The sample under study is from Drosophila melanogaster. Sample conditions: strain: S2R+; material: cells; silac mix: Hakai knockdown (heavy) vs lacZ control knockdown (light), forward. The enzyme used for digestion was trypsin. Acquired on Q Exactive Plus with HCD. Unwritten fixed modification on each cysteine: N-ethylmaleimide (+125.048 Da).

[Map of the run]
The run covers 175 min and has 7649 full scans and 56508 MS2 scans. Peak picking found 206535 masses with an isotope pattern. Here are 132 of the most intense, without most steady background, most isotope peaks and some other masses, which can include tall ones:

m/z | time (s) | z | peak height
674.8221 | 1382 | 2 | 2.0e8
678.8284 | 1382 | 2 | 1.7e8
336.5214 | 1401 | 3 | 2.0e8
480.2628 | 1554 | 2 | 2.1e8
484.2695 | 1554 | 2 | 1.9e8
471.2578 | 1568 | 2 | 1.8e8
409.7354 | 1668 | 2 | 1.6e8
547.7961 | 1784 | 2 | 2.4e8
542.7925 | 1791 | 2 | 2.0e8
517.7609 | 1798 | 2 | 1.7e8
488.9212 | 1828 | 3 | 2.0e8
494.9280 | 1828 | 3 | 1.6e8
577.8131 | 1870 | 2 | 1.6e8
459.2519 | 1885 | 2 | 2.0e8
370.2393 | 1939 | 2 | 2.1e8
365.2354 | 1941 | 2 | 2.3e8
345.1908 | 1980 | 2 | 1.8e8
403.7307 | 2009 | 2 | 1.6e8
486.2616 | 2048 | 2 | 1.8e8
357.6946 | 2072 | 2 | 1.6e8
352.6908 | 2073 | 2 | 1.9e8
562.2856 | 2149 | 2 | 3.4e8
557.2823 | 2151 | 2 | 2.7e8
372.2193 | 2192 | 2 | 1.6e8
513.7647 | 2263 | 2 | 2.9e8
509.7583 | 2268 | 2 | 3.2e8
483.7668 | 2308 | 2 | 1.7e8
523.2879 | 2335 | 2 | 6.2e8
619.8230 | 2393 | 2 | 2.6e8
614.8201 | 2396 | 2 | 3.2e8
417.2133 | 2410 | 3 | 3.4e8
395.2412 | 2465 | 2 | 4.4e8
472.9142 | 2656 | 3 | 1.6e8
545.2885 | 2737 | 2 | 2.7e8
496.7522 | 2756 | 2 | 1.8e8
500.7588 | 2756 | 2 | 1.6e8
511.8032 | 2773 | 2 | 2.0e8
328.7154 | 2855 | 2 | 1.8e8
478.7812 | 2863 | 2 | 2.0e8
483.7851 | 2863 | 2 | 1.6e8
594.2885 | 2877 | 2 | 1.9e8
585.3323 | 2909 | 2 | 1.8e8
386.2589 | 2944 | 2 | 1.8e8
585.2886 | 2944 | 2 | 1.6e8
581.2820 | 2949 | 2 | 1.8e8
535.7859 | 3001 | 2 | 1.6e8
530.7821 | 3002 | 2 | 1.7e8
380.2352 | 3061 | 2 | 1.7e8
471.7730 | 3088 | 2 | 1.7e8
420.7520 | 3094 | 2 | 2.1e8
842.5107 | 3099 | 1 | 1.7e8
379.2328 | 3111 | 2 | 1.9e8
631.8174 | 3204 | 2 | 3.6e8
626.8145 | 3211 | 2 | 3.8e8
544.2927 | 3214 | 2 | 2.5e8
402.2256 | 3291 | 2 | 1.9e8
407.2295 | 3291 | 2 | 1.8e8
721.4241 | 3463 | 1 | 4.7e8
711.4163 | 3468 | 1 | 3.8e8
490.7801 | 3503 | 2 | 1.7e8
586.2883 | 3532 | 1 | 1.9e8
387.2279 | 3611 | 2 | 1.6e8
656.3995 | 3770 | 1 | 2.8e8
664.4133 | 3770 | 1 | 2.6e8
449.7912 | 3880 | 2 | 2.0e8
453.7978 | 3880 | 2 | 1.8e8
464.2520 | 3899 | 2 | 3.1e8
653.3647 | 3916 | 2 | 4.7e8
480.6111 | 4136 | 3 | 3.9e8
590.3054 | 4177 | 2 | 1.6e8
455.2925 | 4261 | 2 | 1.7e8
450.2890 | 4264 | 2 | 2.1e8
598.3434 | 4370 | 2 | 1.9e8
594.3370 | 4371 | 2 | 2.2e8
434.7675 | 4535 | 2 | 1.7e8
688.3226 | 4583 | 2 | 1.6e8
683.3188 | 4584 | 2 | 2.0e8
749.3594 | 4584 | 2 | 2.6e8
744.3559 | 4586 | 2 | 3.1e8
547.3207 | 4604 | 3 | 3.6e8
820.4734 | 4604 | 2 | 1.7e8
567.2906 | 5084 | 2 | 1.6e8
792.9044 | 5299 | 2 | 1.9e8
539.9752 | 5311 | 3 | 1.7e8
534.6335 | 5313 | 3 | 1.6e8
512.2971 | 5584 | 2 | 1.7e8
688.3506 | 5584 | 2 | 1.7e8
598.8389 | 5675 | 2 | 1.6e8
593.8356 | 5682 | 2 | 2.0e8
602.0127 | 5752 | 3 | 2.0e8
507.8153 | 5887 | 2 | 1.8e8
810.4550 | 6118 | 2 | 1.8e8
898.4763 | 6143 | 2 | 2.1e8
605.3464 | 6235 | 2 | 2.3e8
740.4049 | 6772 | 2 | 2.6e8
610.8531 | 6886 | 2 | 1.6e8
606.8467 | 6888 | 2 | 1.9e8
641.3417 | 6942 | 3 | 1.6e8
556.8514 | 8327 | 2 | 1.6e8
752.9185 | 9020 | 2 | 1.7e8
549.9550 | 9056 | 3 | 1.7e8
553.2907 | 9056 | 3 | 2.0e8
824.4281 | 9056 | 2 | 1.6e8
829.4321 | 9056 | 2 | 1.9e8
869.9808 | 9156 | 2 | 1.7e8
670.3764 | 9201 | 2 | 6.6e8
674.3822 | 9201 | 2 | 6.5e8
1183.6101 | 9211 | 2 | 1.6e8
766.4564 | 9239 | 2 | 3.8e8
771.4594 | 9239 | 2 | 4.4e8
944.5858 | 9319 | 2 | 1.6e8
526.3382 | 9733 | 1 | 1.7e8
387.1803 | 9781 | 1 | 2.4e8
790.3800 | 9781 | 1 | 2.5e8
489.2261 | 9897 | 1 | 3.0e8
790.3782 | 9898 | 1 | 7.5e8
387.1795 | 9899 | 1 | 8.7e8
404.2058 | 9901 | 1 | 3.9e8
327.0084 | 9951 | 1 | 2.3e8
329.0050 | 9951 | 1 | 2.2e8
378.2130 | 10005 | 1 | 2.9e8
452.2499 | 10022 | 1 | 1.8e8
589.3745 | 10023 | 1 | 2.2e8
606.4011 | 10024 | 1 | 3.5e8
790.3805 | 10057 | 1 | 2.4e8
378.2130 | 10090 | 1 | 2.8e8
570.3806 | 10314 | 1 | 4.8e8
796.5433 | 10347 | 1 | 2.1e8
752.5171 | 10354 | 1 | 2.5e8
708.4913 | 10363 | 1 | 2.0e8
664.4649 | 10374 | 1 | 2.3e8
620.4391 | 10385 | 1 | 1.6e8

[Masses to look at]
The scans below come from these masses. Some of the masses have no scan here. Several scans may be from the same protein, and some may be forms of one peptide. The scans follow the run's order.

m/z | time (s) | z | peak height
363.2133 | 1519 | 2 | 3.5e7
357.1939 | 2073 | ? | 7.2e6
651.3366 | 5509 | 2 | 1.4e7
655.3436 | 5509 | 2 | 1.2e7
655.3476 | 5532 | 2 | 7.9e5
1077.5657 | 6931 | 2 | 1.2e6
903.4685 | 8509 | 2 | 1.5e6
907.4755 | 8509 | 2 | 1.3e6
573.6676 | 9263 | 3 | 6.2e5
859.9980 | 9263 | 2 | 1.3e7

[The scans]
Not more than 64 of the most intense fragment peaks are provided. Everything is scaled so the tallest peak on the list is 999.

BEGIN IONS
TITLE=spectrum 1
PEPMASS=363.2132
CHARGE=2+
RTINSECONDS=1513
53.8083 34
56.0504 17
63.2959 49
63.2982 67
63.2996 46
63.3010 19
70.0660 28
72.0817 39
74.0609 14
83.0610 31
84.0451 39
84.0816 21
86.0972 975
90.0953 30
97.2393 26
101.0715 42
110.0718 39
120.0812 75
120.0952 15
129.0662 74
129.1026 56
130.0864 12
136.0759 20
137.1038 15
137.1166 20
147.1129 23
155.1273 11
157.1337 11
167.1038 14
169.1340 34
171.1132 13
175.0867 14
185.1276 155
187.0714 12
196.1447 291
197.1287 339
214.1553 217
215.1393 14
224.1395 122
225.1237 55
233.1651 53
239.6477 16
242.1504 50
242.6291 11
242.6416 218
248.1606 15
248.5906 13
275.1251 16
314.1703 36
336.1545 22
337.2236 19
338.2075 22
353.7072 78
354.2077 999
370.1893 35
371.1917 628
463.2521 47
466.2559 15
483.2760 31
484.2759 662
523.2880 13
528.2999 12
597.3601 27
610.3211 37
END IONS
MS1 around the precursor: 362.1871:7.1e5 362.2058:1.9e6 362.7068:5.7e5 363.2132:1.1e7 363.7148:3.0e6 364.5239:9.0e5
Possible peptides: unassigned

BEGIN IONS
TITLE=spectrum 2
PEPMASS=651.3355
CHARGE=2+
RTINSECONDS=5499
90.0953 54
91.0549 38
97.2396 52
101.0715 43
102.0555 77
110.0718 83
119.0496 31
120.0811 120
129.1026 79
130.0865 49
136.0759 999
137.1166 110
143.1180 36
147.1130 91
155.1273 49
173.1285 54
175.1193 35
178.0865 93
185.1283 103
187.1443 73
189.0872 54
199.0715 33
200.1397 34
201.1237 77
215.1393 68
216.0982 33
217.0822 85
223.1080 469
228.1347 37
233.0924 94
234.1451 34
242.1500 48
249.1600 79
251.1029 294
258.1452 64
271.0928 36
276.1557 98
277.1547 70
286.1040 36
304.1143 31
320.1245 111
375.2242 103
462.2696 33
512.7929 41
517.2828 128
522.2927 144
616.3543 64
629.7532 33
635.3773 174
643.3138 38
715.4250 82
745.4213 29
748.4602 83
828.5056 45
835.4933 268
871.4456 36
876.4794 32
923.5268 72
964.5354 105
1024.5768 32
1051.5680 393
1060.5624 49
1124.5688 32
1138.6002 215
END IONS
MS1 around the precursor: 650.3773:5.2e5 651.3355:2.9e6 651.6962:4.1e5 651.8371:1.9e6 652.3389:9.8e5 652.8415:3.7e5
Possible peptides:
#1 YSSESILFVEK [confident, 99%]
Protein: Coatomer subunit delta (deltaCOP, Q9W555)
Peak identities: 102.06 imm. E, 120.08 imm. F, 129.10 y1-H2O, 130.09 y1-NH3, 136.08 imm. Y, 147.11 y1, 173.13 int SI-CO, 189.09 int SE-CO, 199.07 int SE-H2O, 201.12 int SI, 217.08 int SE, 223.11 a2, 233.09 b2-H2O, 251.10 b2, 258.15 y2-H2O, 276.16 y2, 286.10 int SSE-H2O, 304.11 int SSE, 320.12 b3-H2O, 375.22 y3, 517.28 y9-H2O++, 522.29 y4, 635.38 y5, 748.46 y6, 835.49 y7, 964.54 y8, 1051.57 y9, 1138.60 y10

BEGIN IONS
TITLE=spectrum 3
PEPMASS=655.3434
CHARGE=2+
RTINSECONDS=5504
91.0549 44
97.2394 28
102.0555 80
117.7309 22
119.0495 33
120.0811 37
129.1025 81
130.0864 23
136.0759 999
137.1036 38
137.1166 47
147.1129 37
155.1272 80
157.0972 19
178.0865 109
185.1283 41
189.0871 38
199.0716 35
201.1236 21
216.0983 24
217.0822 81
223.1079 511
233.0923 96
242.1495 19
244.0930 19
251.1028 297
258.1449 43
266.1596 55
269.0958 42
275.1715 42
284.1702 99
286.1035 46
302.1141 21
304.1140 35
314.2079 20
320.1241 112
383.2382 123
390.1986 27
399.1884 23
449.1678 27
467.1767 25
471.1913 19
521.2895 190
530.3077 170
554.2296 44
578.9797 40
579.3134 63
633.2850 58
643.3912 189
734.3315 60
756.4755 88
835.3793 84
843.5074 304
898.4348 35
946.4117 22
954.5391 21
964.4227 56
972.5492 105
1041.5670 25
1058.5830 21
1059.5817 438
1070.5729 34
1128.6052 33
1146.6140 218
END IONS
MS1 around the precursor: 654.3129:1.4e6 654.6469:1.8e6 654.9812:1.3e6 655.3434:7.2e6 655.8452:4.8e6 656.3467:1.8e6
Relative to scan 2, the neutral mass is about 8.02 Da heavier. The peaks in common include scan 2's b2. Shifted by that mass: scan 2's y1 to 155.13, y2 to 284.17, y3 to 383.24, y4 to 530.31, y5 to 643.39.
Possible peptides:
#1 YSSESILFVEK[Label:13C(6)15N(2)] [confident, 99%]
Protein: Coatomer subunit delta (deltaCOP, Q9W555)
Peak identities: 102.06 imm. E, 120.08 imm. F, 136.08 imm. Y, 137.12 y1-H2O, 155.13 y1, 189.09 int SE-CO, 199.07 int SE-H2O, 201.12 int SI, 217.08 int SE, 223.11 a2, 233.09 b2-H2O, 251.10 b2, 266.16 y2-H2O, 284.17 y2, 286.10 int SSE-H2O, 304.11 int SSE, 314.21 int SIL, 320.12 b3-H2O, 383.24 y3, 449.17 b4-H2O, 467.18 b4, 521.29 y9-H2O++, 530.31 y4, 643.39 y5, 756.48 y6, 843.51 y7, 954.54 y8-H2O, 972.55 y8, 1041.57 y9-H2O, 1059.58 y9, 1128.61 y10-H2O, 1146.61 y10

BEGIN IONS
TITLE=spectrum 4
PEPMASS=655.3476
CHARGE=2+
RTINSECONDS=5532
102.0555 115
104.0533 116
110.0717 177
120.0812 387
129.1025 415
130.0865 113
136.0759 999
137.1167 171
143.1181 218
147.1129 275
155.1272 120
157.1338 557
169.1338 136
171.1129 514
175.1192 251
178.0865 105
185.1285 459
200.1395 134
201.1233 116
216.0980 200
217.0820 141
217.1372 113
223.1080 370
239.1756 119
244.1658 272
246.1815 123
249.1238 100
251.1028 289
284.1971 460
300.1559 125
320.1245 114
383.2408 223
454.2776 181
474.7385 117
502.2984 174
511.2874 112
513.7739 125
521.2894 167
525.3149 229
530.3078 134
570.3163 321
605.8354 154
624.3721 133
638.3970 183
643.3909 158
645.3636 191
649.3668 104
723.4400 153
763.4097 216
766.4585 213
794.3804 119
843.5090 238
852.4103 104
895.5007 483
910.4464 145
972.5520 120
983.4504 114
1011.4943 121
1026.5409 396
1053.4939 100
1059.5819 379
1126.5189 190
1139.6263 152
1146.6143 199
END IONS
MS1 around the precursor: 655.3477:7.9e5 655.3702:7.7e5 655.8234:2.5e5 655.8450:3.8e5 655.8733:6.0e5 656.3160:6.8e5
Same precursor as scan 3 and at about the same time. Recurring here: that scan's y1, y3, y4, y5, y7, y8, y9 and y10.
Possible peptides:
#1 YSSESILFVEK[Label:13C(6)15N(2)] [probable, 90%]
Protein: Coatomer subunit delta (deltaCOP, Q9W555)
Peak identities: 102.06 imm. E, 120.08 imm. F, 136.08 imm. Y, 137.12 y1-H2O, 155.13 y1, 223.11 a2, 251.10 b2, 320.12 b3-H2O, 383.24 y3, 521.29 y9-H2O++, 530.31 y4, 643.39 y5, 843.51 y7, 972.55 y8, 1059.58 y9, 1146.61 y10

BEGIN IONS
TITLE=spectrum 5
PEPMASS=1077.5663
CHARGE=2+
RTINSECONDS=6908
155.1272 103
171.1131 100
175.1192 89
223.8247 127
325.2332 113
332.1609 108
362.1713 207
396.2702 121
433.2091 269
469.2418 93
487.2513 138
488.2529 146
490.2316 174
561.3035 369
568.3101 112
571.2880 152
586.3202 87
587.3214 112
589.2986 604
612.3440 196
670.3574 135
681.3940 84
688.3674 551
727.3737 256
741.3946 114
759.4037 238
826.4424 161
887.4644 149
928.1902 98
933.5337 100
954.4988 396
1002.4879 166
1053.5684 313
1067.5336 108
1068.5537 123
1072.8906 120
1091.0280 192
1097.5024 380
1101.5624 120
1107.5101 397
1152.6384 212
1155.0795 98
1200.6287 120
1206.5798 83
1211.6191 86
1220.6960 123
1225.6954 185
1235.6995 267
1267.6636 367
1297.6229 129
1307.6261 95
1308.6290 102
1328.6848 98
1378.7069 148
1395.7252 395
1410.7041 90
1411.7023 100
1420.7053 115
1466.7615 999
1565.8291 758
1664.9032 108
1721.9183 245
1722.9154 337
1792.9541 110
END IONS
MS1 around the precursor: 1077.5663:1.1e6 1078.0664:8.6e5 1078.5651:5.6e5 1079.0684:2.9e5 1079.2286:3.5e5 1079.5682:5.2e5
Possible peptides:
#1 TPYAGVVAQDVVQVDSEAAVK[Label:13C(6)15N(2)] [confident, 99%]
Protein: Coatomer subunit delta (deltaCOP, Q9W555)
Peak identities: 155.13 y1, 171.11 a2, 325.23 y3, 332.16 int PYA, 362.17 b3, 396.27 y4, 433.21 b4, 488.25 int PYAGV, 490.23 b5, 561.30 a6, 568.31 y11-NH3++, 571.29 b6-H2O, 587.32 int PYAGVV, 589.30 b6, 612.34 y6, 670.36 b7-H2O, 688.37 b7, 727.37 y7, 741.39 b8-H2O, 759.40 b8, 826.44 y8, 887.46 b9, 954.50 y9, 1002.49 b10, 1053.57 y10, 1068.55 p-H2O++, 1101.56 b11, 1152.64 y11, 1200.63 b12, 1267.66 y12, 1328.68 b13, 1378.71 y13-NH3, 1395.73 y13, 1466.76 y14, 1565.83 y15, 1664.90 y16, 1721.92 y17, 1722.92 y17 isotope, 1792.95 y18

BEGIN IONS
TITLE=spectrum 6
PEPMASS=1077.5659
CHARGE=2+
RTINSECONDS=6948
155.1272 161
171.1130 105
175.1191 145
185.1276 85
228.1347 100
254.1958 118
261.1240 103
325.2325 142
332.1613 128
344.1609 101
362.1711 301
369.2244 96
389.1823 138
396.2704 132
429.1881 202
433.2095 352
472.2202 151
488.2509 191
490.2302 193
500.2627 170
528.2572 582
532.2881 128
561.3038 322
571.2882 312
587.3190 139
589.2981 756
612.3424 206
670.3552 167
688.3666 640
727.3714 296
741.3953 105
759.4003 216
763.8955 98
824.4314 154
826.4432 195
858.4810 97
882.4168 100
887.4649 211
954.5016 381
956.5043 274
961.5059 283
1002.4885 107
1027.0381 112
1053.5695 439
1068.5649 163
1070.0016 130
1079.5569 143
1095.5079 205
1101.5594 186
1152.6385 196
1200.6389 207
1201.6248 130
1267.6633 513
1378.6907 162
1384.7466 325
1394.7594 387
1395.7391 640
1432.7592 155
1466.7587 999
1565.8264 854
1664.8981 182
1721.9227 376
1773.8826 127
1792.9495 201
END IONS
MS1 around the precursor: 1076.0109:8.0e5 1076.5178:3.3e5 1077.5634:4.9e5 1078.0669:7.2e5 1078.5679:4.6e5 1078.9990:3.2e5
Same precursor as scan 5. The peaks in common include that scan's y10, y11, y12, y14, y15, y16, y17 and y18.
Possible peptides:
#1 TPYAGVVAQDVVQVDSEAAVK[Label:13C(6)15N(2)] [confident, 99%]
Protein: Coatomer subunit delta (deltaCOP, Q9W555)
Peak identities: 155.13 y1, 171.11 a2, 228.13 int VQ, 254.20 y2, 261.12 int PY, 325.23 y3, 332.16 int PYA, 344.16 b3-H2O, 362.17 b3, 389.18 int PYAG, 396.27 y4, 433.21 b4, 472.22 b5-H2O, 488.25 int PYAGV, 490.23 b5, 561.30 a6, 571.29 b6-H2O, 587.32 int PYAGVV, 589.30 b6, 612.34 y6, 670.36 b7-H2O, 688.37 b7, 727.37 y7, 741.40 b8-H2O, 759.40 b8, 824.43 y16-NH3++, 826.44 y8, 887.46 b9, 954.50 y9, 1002.49 b10, 1027.04 y20++, 1053.57 y10, 1068.56 p-H2O++, 1101.56 b11, 1152.64 y11, 1267.66 y12, 1378.69 y13-NH3, 1466.76 y14, 1565.83 y15, 1664.90 y16, 1721.92 y17, 1792.95 y18

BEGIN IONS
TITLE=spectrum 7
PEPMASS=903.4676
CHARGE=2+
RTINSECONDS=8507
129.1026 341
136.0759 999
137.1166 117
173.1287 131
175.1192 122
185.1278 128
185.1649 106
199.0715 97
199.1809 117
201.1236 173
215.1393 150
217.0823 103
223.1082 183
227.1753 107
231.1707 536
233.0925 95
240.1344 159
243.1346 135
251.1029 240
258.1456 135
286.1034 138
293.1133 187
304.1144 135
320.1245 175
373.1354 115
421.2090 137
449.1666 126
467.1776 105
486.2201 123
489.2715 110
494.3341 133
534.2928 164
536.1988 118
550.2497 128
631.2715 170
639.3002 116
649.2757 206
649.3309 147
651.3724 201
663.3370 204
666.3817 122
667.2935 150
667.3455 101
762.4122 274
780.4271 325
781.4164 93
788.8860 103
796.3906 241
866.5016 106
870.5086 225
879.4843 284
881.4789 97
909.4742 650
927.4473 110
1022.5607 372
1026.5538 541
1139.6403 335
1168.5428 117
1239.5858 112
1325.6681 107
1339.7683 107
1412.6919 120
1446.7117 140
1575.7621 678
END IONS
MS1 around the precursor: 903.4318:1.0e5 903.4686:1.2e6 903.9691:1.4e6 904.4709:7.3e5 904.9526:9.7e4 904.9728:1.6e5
Against scan 2, this peptide measures about 504.26 Da heavier. Recurring here: scan 2's b2. Shifted by that mass: scan 2's y1 to 651.37 (y5 here), y3 to 879.48 (y7 here), y4 to 1026.55 (y8 here), y5 to 1139.64 (y9 here).
Possible peptides:
#1 YSSESILFVEKYEIV [confident, 99%]
Protein: Coatomer subunit delta (deltaCOP, Q9W555)
Peak identities: 136.08 imm. Y, 173.13 int SI-CO, 199.07 int SE-H2O, 199.18 int IL-CO, 201.12 int SI, 215.14 int EI-CO, 217.08 int SE, 223.11 a2, 227.18 int IL, 231.17 y2, 233.09 b2-H2O, 240.13 int EK-H2O, 243.13 int EI, 251.10 b2, 258.15 int EK, 286.10 int SSE-H2O, 293.11 int YE, 304.11 int SSE, 320.12 b3-H2O, 421.21 int EKY, 449.17 b4-H2O, 467.18 b4, 489.27 int LFVE, 534.29 int KYEI, 536.20 b5-H2O, 550.25 int EKYE, 639.30 a6, 651.37 y5, 667.29 b6, 762.41 y6-H2O, 879.48 y7, 927.45 b8, 1026.55 y8, 1139.64 y9, 1446.71 b12, 1575.76 b13

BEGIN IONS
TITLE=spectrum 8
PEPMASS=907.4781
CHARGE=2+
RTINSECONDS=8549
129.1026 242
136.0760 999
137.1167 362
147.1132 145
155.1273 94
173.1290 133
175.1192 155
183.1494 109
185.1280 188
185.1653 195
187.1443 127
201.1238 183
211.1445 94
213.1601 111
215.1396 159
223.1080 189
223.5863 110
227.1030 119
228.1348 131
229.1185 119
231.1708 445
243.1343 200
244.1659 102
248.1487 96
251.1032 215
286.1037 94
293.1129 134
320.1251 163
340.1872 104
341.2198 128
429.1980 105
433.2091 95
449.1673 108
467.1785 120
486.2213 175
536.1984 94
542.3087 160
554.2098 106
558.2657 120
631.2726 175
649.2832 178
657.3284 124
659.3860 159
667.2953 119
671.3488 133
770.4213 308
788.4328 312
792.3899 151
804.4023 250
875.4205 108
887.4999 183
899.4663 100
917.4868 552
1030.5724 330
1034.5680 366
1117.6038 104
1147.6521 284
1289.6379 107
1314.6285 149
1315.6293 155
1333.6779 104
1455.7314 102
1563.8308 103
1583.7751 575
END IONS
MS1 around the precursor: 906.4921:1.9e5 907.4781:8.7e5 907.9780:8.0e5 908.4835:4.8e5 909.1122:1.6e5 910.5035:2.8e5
Relative to scan 7, this peptide measures about 8.02 Da heavier. Shared peaks include scan 7's b2, b4, b6 and y2. Moved by the same mass: that scan's b13 to 1583.78, y5 to 659.39, y7 to 887.50, y8 to 1034.57, y9 to 1147.65.
Possible peptides:
#1 YSSESILFVEK[Label:13C(6)15N(2)]YEIV [confident, 99%]
Protein: Coatomer subunit delta (deltaCOP, Q9W555)
Peak identities: 136.08 imm. Y, 173.13 int SI-CO, 201.12 int SI, 213.16 y2-H2O, 215.14 int EI-CO, 223.11 a2, 229.12 int VE, 231.17 y2, 243.13 int EI, 251.10 b2, 293.11 int YE, 320.13 b3-H2O, 449.17 b4-H2O, 467.18 b4, 536.20 b5-H2O, 542.31 int K[Label:13C(6)15N(2)]YEI, 554.21 b5, 558.27 int EK[Label:13C(6)15N(2)]YE, 649.28 b6-H2O, 659.39 y5, 667.30 b6, 770.42 y6-H2O, 788.43 y6, 792.39 b13++, 887.50 y7, 1034.57 y8, 1147.65 y9, 1563.83 y13, 1583.78 b13

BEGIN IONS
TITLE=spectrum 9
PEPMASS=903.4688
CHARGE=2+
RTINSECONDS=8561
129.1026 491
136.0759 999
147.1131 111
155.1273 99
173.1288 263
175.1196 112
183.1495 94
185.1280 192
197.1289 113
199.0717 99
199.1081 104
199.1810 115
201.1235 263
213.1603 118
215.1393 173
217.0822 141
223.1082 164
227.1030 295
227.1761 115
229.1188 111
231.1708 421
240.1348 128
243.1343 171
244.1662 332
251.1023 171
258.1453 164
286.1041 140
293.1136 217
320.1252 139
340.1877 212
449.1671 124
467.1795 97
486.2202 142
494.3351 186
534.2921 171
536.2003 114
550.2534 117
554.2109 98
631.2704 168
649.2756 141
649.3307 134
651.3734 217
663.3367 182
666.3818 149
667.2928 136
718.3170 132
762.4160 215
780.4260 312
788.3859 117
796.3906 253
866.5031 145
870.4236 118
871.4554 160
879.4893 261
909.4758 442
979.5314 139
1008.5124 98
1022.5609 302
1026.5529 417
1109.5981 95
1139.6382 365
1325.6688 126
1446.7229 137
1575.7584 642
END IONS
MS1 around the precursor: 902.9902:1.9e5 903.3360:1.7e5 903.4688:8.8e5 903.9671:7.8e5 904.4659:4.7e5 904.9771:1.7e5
Same precursor as scan 7. Shared peaks include scan 7's b6, b12, b13, y2, y5, y7, y8 and y9.
Possible peptides:
#1 YSSESILFVEKYEIV [confident, 99%]
Protein: Coatomer subunit delta (deltaCOP, Q9W555)
Peak identities: 136.08 imm. Y, 173.13 int SI-CO, 199.07 int SE-H2O, 199.18 int IL-CO, 201.12 int SI, 213.16 y2-H2O, 215.14 int EI-CO, 217.08 int SE, 223.11 a2, 227.18 int IL, 229.12 int VE, 231.17 y2, 240.13 int EK-H2O, 243.13 int EI, 251.10 b2, 258.15 int EK, 293.11 int YE, 320.13 b3-H2O, 449.17 b4-H2O, 467.18 b4, 534.29 int KYEI, 536.20 b5-H2O, 550.25 int EKYE, 554.21 b5, 651.37 y5, 667.29 b6, 780.43 y6, 788.39 b13++, 879.49 y7, 1008.51 b9-H2O, 1026.55 y8, 1139.64 y9, 1446.72 b12, 1575.76 b13

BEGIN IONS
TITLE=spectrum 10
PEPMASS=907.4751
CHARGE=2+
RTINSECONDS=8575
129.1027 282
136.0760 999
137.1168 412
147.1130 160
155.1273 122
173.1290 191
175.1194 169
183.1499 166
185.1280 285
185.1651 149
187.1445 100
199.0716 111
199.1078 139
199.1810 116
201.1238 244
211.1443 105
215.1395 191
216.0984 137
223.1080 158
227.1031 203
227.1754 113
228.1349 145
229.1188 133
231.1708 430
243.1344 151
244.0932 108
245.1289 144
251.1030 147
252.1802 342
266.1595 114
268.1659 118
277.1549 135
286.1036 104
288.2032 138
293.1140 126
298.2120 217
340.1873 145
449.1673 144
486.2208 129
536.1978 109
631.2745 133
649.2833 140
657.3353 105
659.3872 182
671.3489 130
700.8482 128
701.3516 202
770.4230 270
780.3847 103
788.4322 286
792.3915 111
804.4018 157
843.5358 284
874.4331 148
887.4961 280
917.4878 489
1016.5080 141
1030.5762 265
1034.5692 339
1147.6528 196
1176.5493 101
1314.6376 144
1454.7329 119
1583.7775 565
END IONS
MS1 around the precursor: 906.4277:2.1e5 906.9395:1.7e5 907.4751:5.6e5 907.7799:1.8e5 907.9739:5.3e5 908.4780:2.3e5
The same precursor as scan 8 and at about the same time. Shared peaks include that scan's b13, b13++, y2, y5, y6, y7, y8 and y9.
Possible peptides:
#1 YSSESILFVEK[Label:13C(6)15N(2)]YEIV [confident, 99%]
Protein: Coatomer subunit delta (deltaCOP, Q9W555)
Peak identities: 136.08 imm. Y, 223.11 a2, 231.17 y2, 251.10 b2, 449.17 b4-H2O, 536.20 b5-H2O, 649.28 b6-H2O, 659.39 y5, 770.42 y6-H2O, 780.38 b7, 788.43 y6, 792.39 b13++, 887.50 y7, 1034.57 y8, 1147.65 y9, 1454.73 b12, 1583.78 b13

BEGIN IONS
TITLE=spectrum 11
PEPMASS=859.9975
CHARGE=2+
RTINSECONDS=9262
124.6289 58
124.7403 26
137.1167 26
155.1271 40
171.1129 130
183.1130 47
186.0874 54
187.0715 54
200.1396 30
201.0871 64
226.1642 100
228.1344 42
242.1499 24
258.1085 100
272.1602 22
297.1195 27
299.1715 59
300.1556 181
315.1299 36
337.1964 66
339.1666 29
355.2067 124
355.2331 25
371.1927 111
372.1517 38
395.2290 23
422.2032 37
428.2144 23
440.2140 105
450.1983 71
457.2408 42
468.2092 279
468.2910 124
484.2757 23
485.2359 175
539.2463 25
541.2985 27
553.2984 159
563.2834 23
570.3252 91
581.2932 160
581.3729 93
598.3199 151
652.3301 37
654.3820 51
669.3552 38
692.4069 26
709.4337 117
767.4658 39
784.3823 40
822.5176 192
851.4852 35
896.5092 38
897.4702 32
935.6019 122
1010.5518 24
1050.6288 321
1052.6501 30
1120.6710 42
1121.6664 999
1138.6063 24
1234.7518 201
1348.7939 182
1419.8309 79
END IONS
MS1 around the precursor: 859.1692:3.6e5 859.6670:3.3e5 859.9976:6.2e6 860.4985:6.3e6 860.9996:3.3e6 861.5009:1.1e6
Possible peptides:
#1 LGEANIADIIQLLEAK[Label:13C(6)15N(2)] [confident, 99%]
Protein: LD47970p (anon-WO0172774.58, Q9VTZ7)
Peak identities: 137.12 y1-H2O, 155.13 y1, 171.11 b2, 186.09 int AN, 187.07 int GE, 200.14 int NI-CO, 201.09 int EA, 226.16 y2, 228.13 int NI, 242.15 int IQ, 258.11 int GEA, 272.16 a3, 297.12 int EAN-H2O, 299.17 int ANI, 300.16 b3, 315.13 int EAN, 337.20 y3-H2O, 355.21 y3, 355.23 int IIQ, 371.19 b4, 372.15 int GEAN, 428.21 int EANI, 457.24 a5, 468.21 b5-NH3, 468.29 y4, 484.28 int QLLE, 485.24 b5, 570.33 a6, 581.29 b6-NH3, 581.37 y5, 598.32 b6, 652.33 b7-NH3, 669.36 b7, 692.41 y6-NH3, 709.43 y6, 784.38 b8, 822.52 y7, 851.49 p-NH3++, 897.47 b9, 935.60 y8, 1010.55 b10, 1050.63 y9, 1121.67 y10, 1138.61 b11, 1234.75 y11, 1348.79 y12, 1419.83 y13

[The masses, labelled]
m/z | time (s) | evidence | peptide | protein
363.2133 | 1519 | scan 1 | not assigned | -
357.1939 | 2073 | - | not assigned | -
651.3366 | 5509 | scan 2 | YSSESILFVEK | deltaCOP
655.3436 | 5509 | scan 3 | YSSESILFVEK[Label:13C(6)15N(2)] | deltaCOP
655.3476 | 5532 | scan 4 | YSSESILFVEK[Label:13C(6)15N(2)] | deltaCOP
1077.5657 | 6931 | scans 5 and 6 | TPYAGVVAQDVVQVDSEAAVK[Label:13C(6)15N(2)] | deltaCOP
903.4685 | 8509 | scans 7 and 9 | YSSESILFVEKYEIV | deltaCOP
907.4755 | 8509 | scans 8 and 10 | YSSESILFVEK[Label:13C(6)15N(2)]YEIV | deltaCOP
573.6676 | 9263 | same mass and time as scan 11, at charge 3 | LGEANIADIIQLLEAK[Label:13C(6)15N(2)] | LD47970p (Q9VTZ7)
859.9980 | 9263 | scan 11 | LGEANIADIIQLLEAK[Label:13C(6)15N(2)] | LD47970p (Q9VTZ7)

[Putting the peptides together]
- Scans 2, 3, 4, 5, 6, 7, 8, 9 and 10: 3 peptides of Coatomer subunit delta (deltaCOP, Q9W555). These scans cover residues 497-532 of its 532 residues.